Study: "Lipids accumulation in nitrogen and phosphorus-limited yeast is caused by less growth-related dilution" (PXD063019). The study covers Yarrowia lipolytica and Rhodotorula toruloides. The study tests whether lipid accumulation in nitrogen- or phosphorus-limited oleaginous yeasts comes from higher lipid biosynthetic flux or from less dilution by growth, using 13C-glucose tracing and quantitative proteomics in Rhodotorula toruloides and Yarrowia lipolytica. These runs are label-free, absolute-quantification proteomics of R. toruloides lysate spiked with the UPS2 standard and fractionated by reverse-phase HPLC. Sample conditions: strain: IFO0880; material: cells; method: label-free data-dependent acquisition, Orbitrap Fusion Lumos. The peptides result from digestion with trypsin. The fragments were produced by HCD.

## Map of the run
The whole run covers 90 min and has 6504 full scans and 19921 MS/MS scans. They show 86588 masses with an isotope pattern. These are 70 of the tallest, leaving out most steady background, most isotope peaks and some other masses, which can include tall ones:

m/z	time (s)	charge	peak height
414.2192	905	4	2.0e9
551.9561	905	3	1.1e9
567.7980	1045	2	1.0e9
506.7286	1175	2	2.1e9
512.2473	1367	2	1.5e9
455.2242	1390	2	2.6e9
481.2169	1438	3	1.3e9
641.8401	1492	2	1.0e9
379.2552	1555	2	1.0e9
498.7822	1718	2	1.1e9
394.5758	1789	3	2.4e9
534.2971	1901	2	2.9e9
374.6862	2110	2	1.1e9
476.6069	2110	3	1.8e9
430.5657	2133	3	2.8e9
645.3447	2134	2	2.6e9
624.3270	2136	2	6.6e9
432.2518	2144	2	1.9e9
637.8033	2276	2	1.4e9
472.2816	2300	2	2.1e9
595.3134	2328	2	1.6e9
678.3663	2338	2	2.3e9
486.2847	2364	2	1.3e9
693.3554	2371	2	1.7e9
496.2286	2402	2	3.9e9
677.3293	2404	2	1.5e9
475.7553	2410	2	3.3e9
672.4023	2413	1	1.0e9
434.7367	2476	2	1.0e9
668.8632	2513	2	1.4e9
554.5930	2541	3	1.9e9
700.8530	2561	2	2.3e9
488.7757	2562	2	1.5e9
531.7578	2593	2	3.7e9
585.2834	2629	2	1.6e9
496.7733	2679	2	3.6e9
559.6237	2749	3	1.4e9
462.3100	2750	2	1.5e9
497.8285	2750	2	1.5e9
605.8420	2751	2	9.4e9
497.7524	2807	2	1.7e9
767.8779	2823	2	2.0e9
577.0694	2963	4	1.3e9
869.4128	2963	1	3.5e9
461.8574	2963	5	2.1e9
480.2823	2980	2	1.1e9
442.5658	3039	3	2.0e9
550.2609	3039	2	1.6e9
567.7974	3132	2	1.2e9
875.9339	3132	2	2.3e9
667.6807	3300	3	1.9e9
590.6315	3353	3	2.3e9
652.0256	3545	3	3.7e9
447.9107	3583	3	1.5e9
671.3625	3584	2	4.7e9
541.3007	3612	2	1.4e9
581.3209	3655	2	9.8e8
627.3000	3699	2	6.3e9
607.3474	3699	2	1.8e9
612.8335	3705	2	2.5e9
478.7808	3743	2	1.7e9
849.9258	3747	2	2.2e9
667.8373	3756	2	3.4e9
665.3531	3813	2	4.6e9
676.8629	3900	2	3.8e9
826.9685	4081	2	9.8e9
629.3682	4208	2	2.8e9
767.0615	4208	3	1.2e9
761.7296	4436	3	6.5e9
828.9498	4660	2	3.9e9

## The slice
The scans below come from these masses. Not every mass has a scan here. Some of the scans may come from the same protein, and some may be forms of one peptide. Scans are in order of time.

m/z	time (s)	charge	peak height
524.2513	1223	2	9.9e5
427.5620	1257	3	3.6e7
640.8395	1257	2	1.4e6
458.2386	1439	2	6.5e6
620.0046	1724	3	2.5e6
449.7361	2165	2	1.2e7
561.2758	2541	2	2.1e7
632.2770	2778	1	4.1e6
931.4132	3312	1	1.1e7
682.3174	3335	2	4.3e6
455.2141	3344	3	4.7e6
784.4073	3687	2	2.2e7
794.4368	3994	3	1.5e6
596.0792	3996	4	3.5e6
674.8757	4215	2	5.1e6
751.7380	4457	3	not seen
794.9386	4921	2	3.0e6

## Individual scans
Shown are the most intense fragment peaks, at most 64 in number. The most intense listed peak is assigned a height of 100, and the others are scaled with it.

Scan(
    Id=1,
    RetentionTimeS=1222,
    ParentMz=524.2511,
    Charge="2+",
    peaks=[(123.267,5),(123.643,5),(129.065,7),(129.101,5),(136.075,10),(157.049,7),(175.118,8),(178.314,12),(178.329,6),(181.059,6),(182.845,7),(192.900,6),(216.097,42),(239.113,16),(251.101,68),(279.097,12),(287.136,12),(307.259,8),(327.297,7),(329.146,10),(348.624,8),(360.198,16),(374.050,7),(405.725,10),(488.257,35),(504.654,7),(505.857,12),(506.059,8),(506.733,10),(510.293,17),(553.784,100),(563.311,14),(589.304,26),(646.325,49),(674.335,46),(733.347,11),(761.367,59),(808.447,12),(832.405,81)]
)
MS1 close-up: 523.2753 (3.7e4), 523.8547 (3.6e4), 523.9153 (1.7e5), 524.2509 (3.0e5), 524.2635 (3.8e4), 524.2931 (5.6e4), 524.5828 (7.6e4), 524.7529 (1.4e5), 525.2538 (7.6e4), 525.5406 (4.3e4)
Interpreted peaks: 175.118 [y1 +R] | 360.198 [y3 +NA] | 488.257 [y4 +Q] | 674.335 [y5 +W] | 761.367 [y6 +S] | 832.405 [y7 +A] | 216.097 [b2 +TN] | 287.136 [b3 +A]
First choice: TNASWQNAR
Certainty: 99%
From: RHTO0S01e01882g1_1 (RHTO0S_01e01882g, A0A061ALF6)

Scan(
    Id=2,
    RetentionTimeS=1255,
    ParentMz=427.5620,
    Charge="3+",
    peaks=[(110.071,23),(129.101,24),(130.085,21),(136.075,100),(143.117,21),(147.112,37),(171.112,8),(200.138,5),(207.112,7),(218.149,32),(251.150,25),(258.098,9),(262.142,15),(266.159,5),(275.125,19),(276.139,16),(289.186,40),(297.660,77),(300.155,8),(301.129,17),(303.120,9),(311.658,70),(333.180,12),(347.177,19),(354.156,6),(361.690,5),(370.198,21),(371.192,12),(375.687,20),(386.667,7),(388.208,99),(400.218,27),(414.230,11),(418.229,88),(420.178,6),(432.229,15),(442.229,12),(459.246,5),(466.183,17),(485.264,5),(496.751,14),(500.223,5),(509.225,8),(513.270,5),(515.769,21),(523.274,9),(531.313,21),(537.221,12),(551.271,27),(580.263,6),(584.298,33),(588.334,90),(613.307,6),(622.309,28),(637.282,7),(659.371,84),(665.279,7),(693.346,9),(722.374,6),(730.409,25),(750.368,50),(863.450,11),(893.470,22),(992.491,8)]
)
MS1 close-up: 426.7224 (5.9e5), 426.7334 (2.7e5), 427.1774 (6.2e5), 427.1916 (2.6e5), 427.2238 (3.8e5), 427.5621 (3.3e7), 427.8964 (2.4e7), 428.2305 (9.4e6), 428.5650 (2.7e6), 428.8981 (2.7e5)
Interpreted peaks: 147.112 [y1 +K] | 218.149 [y2 +A] | 289.186 [y3 +A] | 418.229 [y4 +E] | 531.313 [y5 +I] | 266.159 [y5++] | 588.334 [y6 +G] | 659.371 [y7 +A] | 730.409 [y8 +A] | 893.470 [y9 +Y] | 515.769 [y10++ +H] | 584.298 [y11++ +H] | 251.150 [b2 +LH] | 388.208 [b3 +H] | 551.271 [b4 +Y] | 276.139 [b4++] | 622.309 [b5 +A] | 311.658 [b5++] | 693.346 [b6 +A] | 347.177 [b6++] | 750.368 [b7 +G] | 375.687 [b7++] | 863.450 [b8 +I] | 432.229 [b8++] | 992.491 [b9 +E] | 496.751 [b9++] | 129.101 [y1-H2O] | 130.085 [y1-NH3] | 200.138 [y2-H2O] | 400.218 [y4-H2O] | 370.198 [b3-H2O] | 523.274 [a4] | 722.374 [a7] | 143.117 [internal-GI-CO] | 171.112 [internal-GI] | 275.125 [internal-HH] | 300.155 [internal-GIE] | 301.129 [internal-HY] | 371.192 [internal-AGIE] | 509.225 [internal-HHYA] | 110.071 [imm(H)] | 136.075 [imm(Y)]
First choice: LHHYAAGIEAAK
Certainty: 99%
From: BY PROTMAP: gi|342321355|gb|EGU13289.1| ADP-ribose pyrophosphatase [Rhodotorula glutinis ATCC 204091] (FGENESH: predicted gene_9.212, A0A0K3CKN4)

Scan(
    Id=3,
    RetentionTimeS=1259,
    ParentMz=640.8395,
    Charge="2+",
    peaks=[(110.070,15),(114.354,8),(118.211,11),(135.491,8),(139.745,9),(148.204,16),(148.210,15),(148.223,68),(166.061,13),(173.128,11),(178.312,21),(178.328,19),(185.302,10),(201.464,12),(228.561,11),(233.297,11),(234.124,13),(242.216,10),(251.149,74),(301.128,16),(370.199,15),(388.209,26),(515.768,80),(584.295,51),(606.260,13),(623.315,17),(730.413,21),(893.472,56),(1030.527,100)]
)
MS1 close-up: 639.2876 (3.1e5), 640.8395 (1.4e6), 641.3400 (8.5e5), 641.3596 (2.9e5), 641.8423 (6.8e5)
The same neutral mass as scan 2, at another charge and at about the same time. Recurring here: scan 2's b2, b3, y8, y9, y10++ and y11++.
Interpreted peaks: 730.413 [y8] | 893.472 [y9 +Y] | 1030.527 [y10 +H] | 515.768 [y10++] | 584.295 [y11++ +H] | 251.149 [b2 +LH] | 388.209 [b3 +H] | 370.199 [b3-H2O] | 301.128 [internal-HY] | 110.070 [imm(H)]
First choice: LHHYAAGIEAAK
Certainty: 90%
From: BY PROTMAP: gi|342321355|gb|EGU13289.1| ADP-ribose pyrophosphatase [Rhodotorula glutinis ATCC 204091] (FGENESH: predicted gene_9.212, A0A0K3CKN4)

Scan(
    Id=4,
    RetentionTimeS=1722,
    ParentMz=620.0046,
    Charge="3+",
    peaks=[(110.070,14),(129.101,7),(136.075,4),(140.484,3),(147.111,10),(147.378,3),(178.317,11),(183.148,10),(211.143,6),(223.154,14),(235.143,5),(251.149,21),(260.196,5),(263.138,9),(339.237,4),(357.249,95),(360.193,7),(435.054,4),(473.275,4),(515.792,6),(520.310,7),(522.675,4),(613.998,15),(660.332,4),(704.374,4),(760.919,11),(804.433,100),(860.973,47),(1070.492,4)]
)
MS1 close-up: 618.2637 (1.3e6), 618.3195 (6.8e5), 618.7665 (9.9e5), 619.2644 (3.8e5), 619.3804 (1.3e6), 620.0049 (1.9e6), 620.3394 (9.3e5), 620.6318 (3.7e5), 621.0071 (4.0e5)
Interpreted peaks: 704.374 [y13++] | 760.919 [y14++ +L] | 804.433 [y15++ +S] | 860.973 [y16++ +L] | 251.149 [b2 +HL] | 515.792 [b10++] | 223.154 [a2] | 613.998 [precursor-H2O+++] | 110.070 [imm(H)]
First choice: HLSLSRPAPAPAQTQQR
Certainty: 90%
From: BY PROTMAP: gi|472586790|gb|EMS24309.1| protein kinase Yak1 [Rhodosporidium toruloides NP11] gi|647398203|emb|CDR41875.1| RHTO0S06e07360g1_1 [Rhodosporidium toruloides] (FGENESH: predicted gene_3.474, A0A0K3CBZ9)

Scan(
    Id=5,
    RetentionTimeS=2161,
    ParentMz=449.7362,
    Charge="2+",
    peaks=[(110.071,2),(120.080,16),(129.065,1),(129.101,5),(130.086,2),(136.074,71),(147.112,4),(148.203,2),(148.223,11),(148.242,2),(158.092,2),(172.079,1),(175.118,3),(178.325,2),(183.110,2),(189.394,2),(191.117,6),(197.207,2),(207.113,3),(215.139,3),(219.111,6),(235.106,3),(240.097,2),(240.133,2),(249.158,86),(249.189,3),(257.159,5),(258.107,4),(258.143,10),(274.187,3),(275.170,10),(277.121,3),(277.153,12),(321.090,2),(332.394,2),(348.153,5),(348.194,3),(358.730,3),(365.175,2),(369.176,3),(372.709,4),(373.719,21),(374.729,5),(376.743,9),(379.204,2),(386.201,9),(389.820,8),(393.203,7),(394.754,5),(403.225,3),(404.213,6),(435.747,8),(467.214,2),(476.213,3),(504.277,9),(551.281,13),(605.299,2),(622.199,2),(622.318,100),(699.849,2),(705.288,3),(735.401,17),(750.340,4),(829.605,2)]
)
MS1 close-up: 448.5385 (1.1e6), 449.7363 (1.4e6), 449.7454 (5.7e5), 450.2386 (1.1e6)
Interpreted peaks: 147.112 [y1 +K] | 275.170 [y2 +Q] | 404.213 [y3 +E] | 551.281 [y4 +F] | 622.318 [y5 +A] | 735.401 [y6 +I] | 277.153 [b2 +YI] | 348.194 [b3 +A] | 129.101 [y1-H2O] | 130.086 [y1-NH3] | 257.159 [y2-H2O] | 258.143 [y2-NH3] | 386.201 [y3-H2O] | 249.158 [a2] | 191.117 [internal-AF-CO] | 219.111 [internal-AF] | 240.097 [internal-EQ-H2O] | 258.107 [internal-EQ] | 348.153 [internal-AFE] | 476.213 [internal-AFEQ] | 120.080 [imm(F)] | 136.074 [imm(Y)]
First choice: YIAFEQK
Certainty: 99%
From: Calcium-transporting ATPase (AAT19DRAFT_15156, A0A2T0A6F2)

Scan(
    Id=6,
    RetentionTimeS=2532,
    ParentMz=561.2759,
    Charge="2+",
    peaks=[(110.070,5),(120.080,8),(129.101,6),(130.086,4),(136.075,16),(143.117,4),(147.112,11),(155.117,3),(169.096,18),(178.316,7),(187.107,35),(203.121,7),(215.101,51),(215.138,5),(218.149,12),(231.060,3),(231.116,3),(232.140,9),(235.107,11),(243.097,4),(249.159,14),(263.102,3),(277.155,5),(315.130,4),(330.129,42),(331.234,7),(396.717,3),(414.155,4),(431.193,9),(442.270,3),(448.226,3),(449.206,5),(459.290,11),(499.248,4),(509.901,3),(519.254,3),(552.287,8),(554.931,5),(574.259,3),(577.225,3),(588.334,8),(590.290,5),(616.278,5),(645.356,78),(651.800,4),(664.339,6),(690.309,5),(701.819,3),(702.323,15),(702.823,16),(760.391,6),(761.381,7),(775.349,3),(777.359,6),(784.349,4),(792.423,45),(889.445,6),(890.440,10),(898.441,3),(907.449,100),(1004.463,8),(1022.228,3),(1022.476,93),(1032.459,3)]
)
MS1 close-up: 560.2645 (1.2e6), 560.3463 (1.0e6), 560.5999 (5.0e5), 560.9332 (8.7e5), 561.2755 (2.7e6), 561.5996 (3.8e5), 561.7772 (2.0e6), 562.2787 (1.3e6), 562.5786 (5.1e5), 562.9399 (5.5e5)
Interpreted peaks: 147.112 [y1 +K] | 218.149 [y2 +A] | 331.234 [y3 +L] | 459.290 [y4 +Q] | 588.334 [y5 +E] | 645.356 [y6 +G] | 792.423 [y7 +F] | 396.717 [y7++] | 907.449 [y8 +D] | 1022.476 [y9 +D] | 215.101 [b2 +VD] | 330.129 [b3 +D] | 129.101 [y1-H2O] | 130.086 [y1-NH3] | 442.270 [y4-NH3] | 889.445 [y8-H2O] | 1004.463 [y9-H2O] | 187.107 [a2] | 231.060 [internal-DD] | 235.107 [internal-DF-CO] | 263.102 [internal-DF] | 315.130 [internal-GEQ] | 120.080 [imm(F)]
First choice: VDDFGEQLAK
Certainty: 99%
From: Calcium-transporting ATPase (AAT19DRAFT_15156, A0A2T0A6F2)

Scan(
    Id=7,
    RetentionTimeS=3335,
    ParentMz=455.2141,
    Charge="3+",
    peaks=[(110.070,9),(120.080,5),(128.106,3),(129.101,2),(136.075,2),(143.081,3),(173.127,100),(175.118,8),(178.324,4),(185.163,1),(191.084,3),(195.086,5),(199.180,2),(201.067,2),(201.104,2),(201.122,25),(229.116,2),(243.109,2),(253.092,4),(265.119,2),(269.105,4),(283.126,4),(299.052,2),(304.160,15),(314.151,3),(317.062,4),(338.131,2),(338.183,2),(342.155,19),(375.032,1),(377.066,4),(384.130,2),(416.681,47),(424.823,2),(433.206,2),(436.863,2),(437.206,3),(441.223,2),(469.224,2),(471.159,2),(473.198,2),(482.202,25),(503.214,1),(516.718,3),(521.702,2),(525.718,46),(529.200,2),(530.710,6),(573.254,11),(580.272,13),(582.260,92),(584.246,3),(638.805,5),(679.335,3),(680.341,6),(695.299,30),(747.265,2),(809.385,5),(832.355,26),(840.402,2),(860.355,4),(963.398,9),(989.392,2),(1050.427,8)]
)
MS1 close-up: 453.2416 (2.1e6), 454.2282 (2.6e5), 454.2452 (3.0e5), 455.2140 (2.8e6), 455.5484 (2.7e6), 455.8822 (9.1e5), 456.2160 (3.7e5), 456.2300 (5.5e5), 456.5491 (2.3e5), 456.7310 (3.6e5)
Interpreted peaks: 175.118 [y1 +R] | 304.160 [y2 +E] | 433.206 [y3 +E] | 580.272 [y4 +F] | 695.299 [y5 +D] | 832.355 [y6 +H] | 416.681 [y6++] | 963.398 [y7 +M] | 482.202 [y7++] | 1050.427 [y8 +S] | 525.718 [y8++] | 582.260 [y9++ +L] | 638.805 [y10++ +L] | 201.122 [b2 +SL] | 473.198 [y7-H2O++] | 516.718 [y8-H2O++] | 573.254 [y9-H2O++] | 173.127 [a2] | 253.092 [internal-HD] | 269.105 [internal-MH] | 384.130 [internal-MHD] | 469.224 [internal-LSMH] | 529.200 [internal-HDFE] | 110.070 [imm(H)] | 120.080 [imm(F)]
First choice: SLLSMHDFEER
Certainty: 99%
From: Endonuclease/exonuclease/phosphatase (AAT19DRAFT_12498, A0A2T0AGG4)

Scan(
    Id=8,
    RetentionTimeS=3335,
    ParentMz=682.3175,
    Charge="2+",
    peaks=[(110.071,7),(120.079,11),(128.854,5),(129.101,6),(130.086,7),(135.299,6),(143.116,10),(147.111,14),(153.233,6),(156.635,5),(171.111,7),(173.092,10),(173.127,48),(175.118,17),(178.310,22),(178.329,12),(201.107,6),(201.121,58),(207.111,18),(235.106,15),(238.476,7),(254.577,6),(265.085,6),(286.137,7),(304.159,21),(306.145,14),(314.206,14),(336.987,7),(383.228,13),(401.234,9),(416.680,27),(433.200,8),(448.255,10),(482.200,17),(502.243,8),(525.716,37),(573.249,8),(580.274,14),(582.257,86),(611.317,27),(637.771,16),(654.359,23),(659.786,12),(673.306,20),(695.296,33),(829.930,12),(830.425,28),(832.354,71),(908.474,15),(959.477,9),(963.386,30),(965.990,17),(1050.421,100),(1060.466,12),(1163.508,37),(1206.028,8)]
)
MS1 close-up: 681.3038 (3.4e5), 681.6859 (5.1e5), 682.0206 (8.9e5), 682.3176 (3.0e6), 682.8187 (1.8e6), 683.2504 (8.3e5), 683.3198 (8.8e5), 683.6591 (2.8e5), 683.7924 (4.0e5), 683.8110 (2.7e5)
The same neutral mass as scan 7, at another charge and at about the same time. The peaks in common include that scan's y5, y6, y6++, y7, y7++, y8, y8++ and y9++.
Interpreted peaks: 175.118 [y1 +R] | 304.159 [y2 +E] | 433.200 [y3 +E] | 580.274 [y4 +F] | 695.296 [y5 +D] | 832.354 [y6 +H] | 416.680 [y6++] | 963.386 [y7 +M] | 482.200 [y7++] | 1050.421 [y8 +S] | 525.716 [y8++] | 1163.508 [y9 +L] | 582.257 [y9++] | 201.121 [b2 +SL] | 314.206 [b3 +L] | 401.234 [b4 +S] | 1060.466 [b9] | 573.249 [y9-H2O++] | 383.228 [b4-H2O] | 173.127 [a2] | 673.306 [precursor-H2O++] | 110.071 [imm(H)] | 120.079 [imm(F)]
First choice: SLLSMHDFEER
Certainty: 99%
From: Endonuclease/exonuclease/phosphatase (AAT19DRAFT_12498, A0A2T0AGG4)

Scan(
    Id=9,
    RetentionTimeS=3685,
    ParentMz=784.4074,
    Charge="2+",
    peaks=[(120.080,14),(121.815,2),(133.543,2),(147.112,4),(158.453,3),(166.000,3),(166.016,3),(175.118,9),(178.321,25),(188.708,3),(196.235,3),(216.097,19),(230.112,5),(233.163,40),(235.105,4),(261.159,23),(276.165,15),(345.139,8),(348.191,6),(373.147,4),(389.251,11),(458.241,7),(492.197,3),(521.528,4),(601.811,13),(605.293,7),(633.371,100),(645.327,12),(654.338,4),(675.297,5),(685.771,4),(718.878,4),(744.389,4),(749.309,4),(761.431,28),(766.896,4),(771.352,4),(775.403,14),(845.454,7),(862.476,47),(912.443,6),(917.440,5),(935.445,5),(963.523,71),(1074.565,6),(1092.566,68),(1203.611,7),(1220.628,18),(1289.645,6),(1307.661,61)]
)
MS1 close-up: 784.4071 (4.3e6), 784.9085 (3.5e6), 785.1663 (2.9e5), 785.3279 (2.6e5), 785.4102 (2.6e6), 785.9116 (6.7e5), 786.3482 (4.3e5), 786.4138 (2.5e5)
Interpreted peaks: 175.118 [y1 +R] | 276.165 [y2 +T] | 389.251 [y3 +L] | 633.371 [y5 +PF] | 761.431 [y6 +Q] | 862.476 [y7 +T] | 963.523 [y8 +T] | 1092.566 [y9 +E] | 1220.628 [y10 +Q] | 1307.661 [y11 +S] | 654.338 [y11++] | 261.159 [b2 +LF] | 348.191 [b3 +S] | 605.293 [b5 +QE] | 935.445 [b8 +TTQ] | 845.454 [y7-NH3] | 1074.565 [y9-H2O] | 1203.611 [y10-NH3] | 601.811 [y10-H2O++] | 1289.645 [y11-H2O] | 645.327 [y11-H2O++] | 458.241 [b4-H2O] | 917.440 [b8-H2O] | 233.163 [a2] | 775.403 [precursor-H2O++] | 216.097 [internal-SQ] | 230.112 [internal-TQ] | 235.105 [internal-FS] | 345.139 [internal-SQE] | 120.080 [imm(F)]
First choice: LFSQETTQPFLTR
Certainty: 99%
From: RING-type E3 ubiquitin transferase (FGENESH: predicted gene_14.171, A0A0K3CQK8)

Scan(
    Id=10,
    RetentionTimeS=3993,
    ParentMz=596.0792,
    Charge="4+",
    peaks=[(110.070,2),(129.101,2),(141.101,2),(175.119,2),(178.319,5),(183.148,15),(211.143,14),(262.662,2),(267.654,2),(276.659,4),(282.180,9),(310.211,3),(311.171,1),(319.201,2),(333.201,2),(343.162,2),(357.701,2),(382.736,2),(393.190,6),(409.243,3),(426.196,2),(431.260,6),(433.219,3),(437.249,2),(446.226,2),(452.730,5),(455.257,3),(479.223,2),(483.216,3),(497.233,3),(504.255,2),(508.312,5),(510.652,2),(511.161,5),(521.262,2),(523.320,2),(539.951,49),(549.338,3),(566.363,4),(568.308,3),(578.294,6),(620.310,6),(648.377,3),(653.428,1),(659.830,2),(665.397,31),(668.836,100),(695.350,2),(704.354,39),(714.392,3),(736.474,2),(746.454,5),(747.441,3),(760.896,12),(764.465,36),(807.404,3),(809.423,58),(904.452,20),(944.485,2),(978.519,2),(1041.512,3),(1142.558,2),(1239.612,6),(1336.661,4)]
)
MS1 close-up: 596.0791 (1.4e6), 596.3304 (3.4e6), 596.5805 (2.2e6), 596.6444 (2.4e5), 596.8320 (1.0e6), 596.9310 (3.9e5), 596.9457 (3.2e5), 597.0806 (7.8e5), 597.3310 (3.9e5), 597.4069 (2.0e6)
Interpreted peaks: 175.119 [y1 +R] | 393.190 [y3 +SM] | 807.404 [y7] | 904.452 [y8 +P] | 452.730 [y8++] | 1041.512 [y9 +H] | 521.262 [y9++] | 1142.558 [y10 +T] | 1239.612 [y11 +P] | 620.310 [y11++] | 1336.661 [y12 +P] | 668.836 [y12++] | 446.226 [y12+++] | 704.354 [y13++ +A] | 760.896 [y14++ +L] | 809.423 [y15++ +P] | 539.951 [y15+++] | 455.257 [b4] | 276.659 [b5++ +P] | 665.397 [b6 +L] | 333.201 [b6++] | 764.465 [b7 +V] | 382.736 [b7++] | 431.260 [b8++ +P] | 523.320 [b10++ +LA] | 659.830 [y12-H2O++] | 695.350 [y13-H2O++] | 437.249 [b4-H2O] | 267.654 [b5-H2O++] | 746.454 [b7-H2O] | 747.441 [b7-NH3] | 736.474 [a7] | 183.148 [internal-PL-CO] | 211.143 [internal-PL] | 282.180 [internal-PLA] | 310.211 [internal-PLV] | 409.243 [internal-PTPL] | 433.219 [internal-PPTH] | 508.312 [internal-PTPLV] | 110.070 [imm(H)]
First choice: KQPTPLVPLAPPTHPSLVDSMR
Certainty: 99%
From: HSF-type DNA-binding-domain containing protein (AAT19DRAFT_12878, A0A2T0ACW8)

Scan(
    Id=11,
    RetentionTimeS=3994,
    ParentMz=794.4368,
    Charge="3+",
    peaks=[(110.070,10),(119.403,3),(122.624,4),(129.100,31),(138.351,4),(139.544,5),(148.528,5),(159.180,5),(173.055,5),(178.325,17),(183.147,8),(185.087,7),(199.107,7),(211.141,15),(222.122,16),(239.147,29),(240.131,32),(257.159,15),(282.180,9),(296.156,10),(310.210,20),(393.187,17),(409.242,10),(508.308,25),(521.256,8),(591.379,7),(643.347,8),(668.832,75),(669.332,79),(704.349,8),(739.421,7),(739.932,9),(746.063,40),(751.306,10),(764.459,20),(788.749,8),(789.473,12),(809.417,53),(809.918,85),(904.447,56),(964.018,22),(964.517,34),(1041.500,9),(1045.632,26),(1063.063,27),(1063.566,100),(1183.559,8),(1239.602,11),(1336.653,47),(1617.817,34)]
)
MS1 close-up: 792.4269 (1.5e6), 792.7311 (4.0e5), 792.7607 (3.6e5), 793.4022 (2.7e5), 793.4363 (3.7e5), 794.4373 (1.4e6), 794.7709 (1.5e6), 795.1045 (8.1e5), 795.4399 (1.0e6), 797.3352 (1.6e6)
Same neutral mass as scan 10, in a different charge state and at about the same time. Recurring here: that scan's y8, y9, y9++, y11, y12, y12++, y13++ and y15++.
Interpreted peaks: 393.187 [y3 +SMR] | 904.447 [y8] | 1041.500 [y9 +H] | 521.256 [y9++] | 1239.602 [y11 +PT] | 1336.653 [y12 +P] | 668.832 [y12++] | 704.349 [y13++ +A] | 1617.817 [y15 +PL] | 809.417 [y15++] | 964.018 [y18++ +PLV] | 1063.063 [y20++ +PT] | 257.159 [b2 +KQ] | 764.459 [b7] | 1045.632 [b10 +PLA] | 739.421 [b14++] | 239.147 [b2-H2O] | 240.131 [b2-NH3] | 788.749 [precursor-NH3+++] | 183.147 [internal-PL-CO] | 199.107 [internal-PT] | 211.141 [internal-PL] | 282.180 [internal-PLA] | 296.156 [internal-PTP] | 310.210 [internal-PLV] | 409.242 [internal-PTPL] | 508.308 [internal-PTPLV] | 591.379 [internal-PLVPLA] | 110.070 [imm(H)] | 669.332 [y12++ 13C] | 809.918 [y15++ 13C] | 964.517 [y18++ 13C]
First choice: KQPTPLVPLAPPTHPSLVDSMR
Certainty: 90%
From: HSF-type DNA-binding-domain containing protein (AAT19DRAFT_12878, A0A2T0ACW8)

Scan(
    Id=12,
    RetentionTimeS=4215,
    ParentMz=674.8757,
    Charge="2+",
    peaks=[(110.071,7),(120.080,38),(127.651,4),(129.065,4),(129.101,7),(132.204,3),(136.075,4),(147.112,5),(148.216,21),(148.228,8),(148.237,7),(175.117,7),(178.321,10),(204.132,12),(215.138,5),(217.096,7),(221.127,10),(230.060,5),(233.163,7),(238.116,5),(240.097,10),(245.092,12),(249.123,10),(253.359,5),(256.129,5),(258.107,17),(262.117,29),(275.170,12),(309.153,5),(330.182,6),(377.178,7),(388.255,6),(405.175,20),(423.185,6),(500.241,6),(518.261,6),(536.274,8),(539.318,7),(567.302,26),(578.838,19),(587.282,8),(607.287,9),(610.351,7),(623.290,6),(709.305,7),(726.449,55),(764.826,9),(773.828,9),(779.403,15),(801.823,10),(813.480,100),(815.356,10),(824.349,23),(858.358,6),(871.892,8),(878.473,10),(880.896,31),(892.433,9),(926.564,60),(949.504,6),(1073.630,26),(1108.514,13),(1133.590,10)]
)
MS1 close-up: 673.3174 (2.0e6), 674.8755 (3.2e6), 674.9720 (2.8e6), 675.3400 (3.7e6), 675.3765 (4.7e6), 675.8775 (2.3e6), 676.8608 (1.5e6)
Interpreted peaks: 147.112 [y1 +K] | 204.132 [y2 +G] | 275.170 [y3 +A] | 388.255 [y4 +L] | 726.449 [y7 +PQL] | 813.480 [y8 +S] | 926.564 [y9 +L] | 1073.630 [y10 +F] | 423.185 [b4] | 536.274 [b5 +L] | 129.101 [y1-H2O] | 578.838 [y11-H2O++] | 258.107 [b3-H2O] | 405.175 [b4-H2O] | 518.261 [b5-H2O] | 129.065 [internal-AG] | 221.127 [internal-TF-CO] | 249.123 [internal-TF] | 120.080 [imm(F)]
First choice: SSTFLSPQLLAGK
Certainty: 99%
From: Glycosyl transferase family 64 domain-domain containing protein (AAT19DRAFT_10973, A0A2S9ZYH9)

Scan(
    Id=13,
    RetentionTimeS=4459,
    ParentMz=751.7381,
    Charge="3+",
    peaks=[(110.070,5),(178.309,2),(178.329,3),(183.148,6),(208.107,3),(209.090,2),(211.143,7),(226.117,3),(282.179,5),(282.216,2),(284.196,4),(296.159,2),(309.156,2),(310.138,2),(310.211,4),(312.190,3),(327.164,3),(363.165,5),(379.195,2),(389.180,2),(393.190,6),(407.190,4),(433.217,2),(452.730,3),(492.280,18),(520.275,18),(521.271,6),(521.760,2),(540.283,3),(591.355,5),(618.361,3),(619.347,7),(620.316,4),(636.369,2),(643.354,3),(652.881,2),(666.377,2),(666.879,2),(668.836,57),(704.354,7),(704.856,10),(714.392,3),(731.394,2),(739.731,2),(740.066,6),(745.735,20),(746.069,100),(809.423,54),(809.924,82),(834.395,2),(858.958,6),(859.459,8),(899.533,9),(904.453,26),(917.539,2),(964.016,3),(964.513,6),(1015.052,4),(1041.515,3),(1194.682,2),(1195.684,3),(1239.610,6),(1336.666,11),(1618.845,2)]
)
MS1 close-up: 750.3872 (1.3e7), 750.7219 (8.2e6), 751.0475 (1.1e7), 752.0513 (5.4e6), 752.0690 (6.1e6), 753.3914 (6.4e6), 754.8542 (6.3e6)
Relative to scan 10, the neutral mass is about 128.10 Da lighter. The peaks in common include scan 10's y8++, y9, y11, y11++, y12, y12++, y13++ and y15++. Shifted by that mass: scan 10's b4 to 327.164 (b3 here), b7 to 636.369 (b6 here).
Interpreted peaks: 393.190 [y3 +SMR] | 904.453 [y8] | 452.730 [y8++] | 1041.515 [y9 +H] | 1239.610 [y11 +PT] | 620.316 [y11++] | 1336.666 [y12 +P] | 668.836 [y12++] | 704.354 [y13++ +A] | 809.423 [y15++ +PL] | 858.958 [y16++ +V] | 964.016 [y18++ +PL] | 226.117 [b2 +QP] | 327.164 [b3 +T] | 636.369 [b6 +PLV] | 917.539 [b9 +PLA] | 208.107 [b2-H2O] | 209.090 [b2-NH3] | 309.156 [b3-H2O] | 310.138 [b3-NH3] | 407.190 [b4-NH3] | 520.275 [b5-NH3] | 618.361 [b6-H2O] | 619.347 [b6-NH3] | 899.533 [b9-H2O] | 1194.682 [b12-H2O] | 666.377 [b13-H2O++] | 745.735 [precursor-H2O+++] | 746.069 [precursor-NH3+++] | 183.148 [internal-PL-CO] | 211.143 [internal-PL] | 282.179 [internal-PLA] | 296.159 [internal-PTP] | 310.211 [internal-PLV] | 312.190 [internal-TPL] | 433.217 [internal-PPTH] | 110.070 [imm(H)] | 666.879 [b13-H2O++ 13C] | 704.856 [y13++ 13C] | 809.924 [y15++ 13C] | 859.459 [y16++ 13C] | 964.513 [y18++ 13C] | 1195.684 [b12-H2O 13C]
First choice: QPTPLVPLAPPTHPSLVDSMR
Certainty: 99%
From: HSF-type DNA-binding-domain containing protein (AAT19DRAFT_12878, A0A2T0ACW8)

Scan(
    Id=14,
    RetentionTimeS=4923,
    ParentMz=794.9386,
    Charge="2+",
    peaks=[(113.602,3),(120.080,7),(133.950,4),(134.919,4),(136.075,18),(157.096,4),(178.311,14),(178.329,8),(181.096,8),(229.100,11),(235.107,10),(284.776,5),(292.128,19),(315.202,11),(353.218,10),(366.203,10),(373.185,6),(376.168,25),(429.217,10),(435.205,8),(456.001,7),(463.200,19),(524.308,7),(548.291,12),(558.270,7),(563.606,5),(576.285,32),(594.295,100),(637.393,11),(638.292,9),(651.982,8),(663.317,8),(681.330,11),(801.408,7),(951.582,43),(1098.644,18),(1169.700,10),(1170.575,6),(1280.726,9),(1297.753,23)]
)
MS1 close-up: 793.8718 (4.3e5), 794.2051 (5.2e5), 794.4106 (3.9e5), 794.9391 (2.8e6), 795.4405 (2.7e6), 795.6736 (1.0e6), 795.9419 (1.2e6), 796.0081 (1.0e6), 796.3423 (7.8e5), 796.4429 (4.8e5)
Interpreted peaks: 315.202 [y3 +PAK] | 951.582 [y9] | 1098.644 [y10 +F] | 1169.700 [y11 +A] | 1297.753 [y12 +Q] | 292.128 [b2 +YQ] | 638.292 [b5 +QAF] | 1280.726 [y12-NH3] | 524.308 [internal-PALLE] | 637.393 [internal-PALLEI] | 120.080 [imm(F)] | 136.075 [imm(Y)]
First choice: YQQAFPALLEIPAK
Certainty: 90%
From: V-type proton ATPase subunit F (Rt10032_c07g3267, A0A511KFV3)

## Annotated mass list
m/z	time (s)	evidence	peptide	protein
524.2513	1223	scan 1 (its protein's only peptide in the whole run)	TNASWQNAR	RHTO0S01e01882g1_1 (A0A061ALF6) (rests on one peptide)
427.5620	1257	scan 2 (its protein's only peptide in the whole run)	LHHYAAGIEAAK	BY PROTMAP: gi|342321355|gb|EGU13289.1| ADP-ribose pyrophosphatase [Rhodotorula glutinis ATCC 204091] (A0A0K3CKN4) (rests on one peptide)
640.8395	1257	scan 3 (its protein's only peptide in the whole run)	LHHYAAGIEAAK	BY PROTMAP: gi|342321355|gb|EGU13289.1| ADP-ribose pyrophosphatase [Rhodotorula glutinis ATCC 204091] (A0A0K3CKN4) (rests on one peptide)
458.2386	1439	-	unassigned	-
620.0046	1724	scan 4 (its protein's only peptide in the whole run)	HLSLSRPAPAPAQTQQR	BY PROTMAP: gi|472586790|gb|EMS24309.1| protein kinase Yak1 [Rhodosporidium toruloides NP11] gi|647398203|emb|CDR41875.1| RHTO0S06e07360g1_1 [Rhodosporidium toruloides] (A0A0K3CBZ9) (rests on one peptide)
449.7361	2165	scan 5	YIAFEQK	Calcium-transporting ATPase (A0A2T0A6F2)
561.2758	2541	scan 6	VDDFGEQLAK	Calcium-transporting ATPase (A0A2T0A6F2)
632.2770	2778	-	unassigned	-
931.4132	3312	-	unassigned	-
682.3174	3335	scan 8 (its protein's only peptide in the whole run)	SLLSMHDFEER	Endonuclease/exonuclease/phosphatase (A0A2T0AGG4) (rests on one peptide)
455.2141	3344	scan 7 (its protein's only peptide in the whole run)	SLLSMHDFEER	Endonuclease/exonuclease/phosphatase (A0A2T0AGG4) (rests on one peptide)
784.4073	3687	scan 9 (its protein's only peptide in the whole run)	LFSQETTQPFLTR	RING-type E3 ubiquitin transferase (A0A0K3CQK8) (rests on one peptide)
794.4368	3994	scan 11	KQPTPLVPLAPPTHPSLVDSMR	HSF-type DNA-binding-domain containing protein (A0A2T0ACW8)
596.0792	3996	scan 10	KQPTPLVPLAPPTHPSLVDSMR	HSF-type DNA-binding-domain containing protein (A0A2T0ACW8)
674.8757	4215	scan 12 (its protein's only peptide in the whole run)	SSTFLSPQLLAGK	Glycosyl transferase family 64 domain-domain containing protein (A0A2S9ZYH9) (rests on one peptide)
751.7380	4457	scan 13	QPTPLVPLAPPTHPSLVDSMR	HSF-type DNA-binding-domain containing protein (A0A2T0ACW8)
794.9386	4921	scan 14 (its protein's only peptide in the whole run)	YQQAFPALLEIPAK	V-type proton ATPase subunit F (A0A511KFV3) (rests on one peptide)

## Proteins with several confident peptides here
- Scans 5 and 6: 2 peptides of Calcium-transporting ATPase (AAT19DRAFT_15156, A0A2T0A6F2). These scans cover residues 252-261 and 577-583 of its 994 residues.
- Scans 10, 11 and 13: 2 peptides of HSF-type DNA-binding-domain containing protein (AAT19DRAFT_12878, A0A2T0ACW8). These scans cover residues 67-88 of its 538 residues.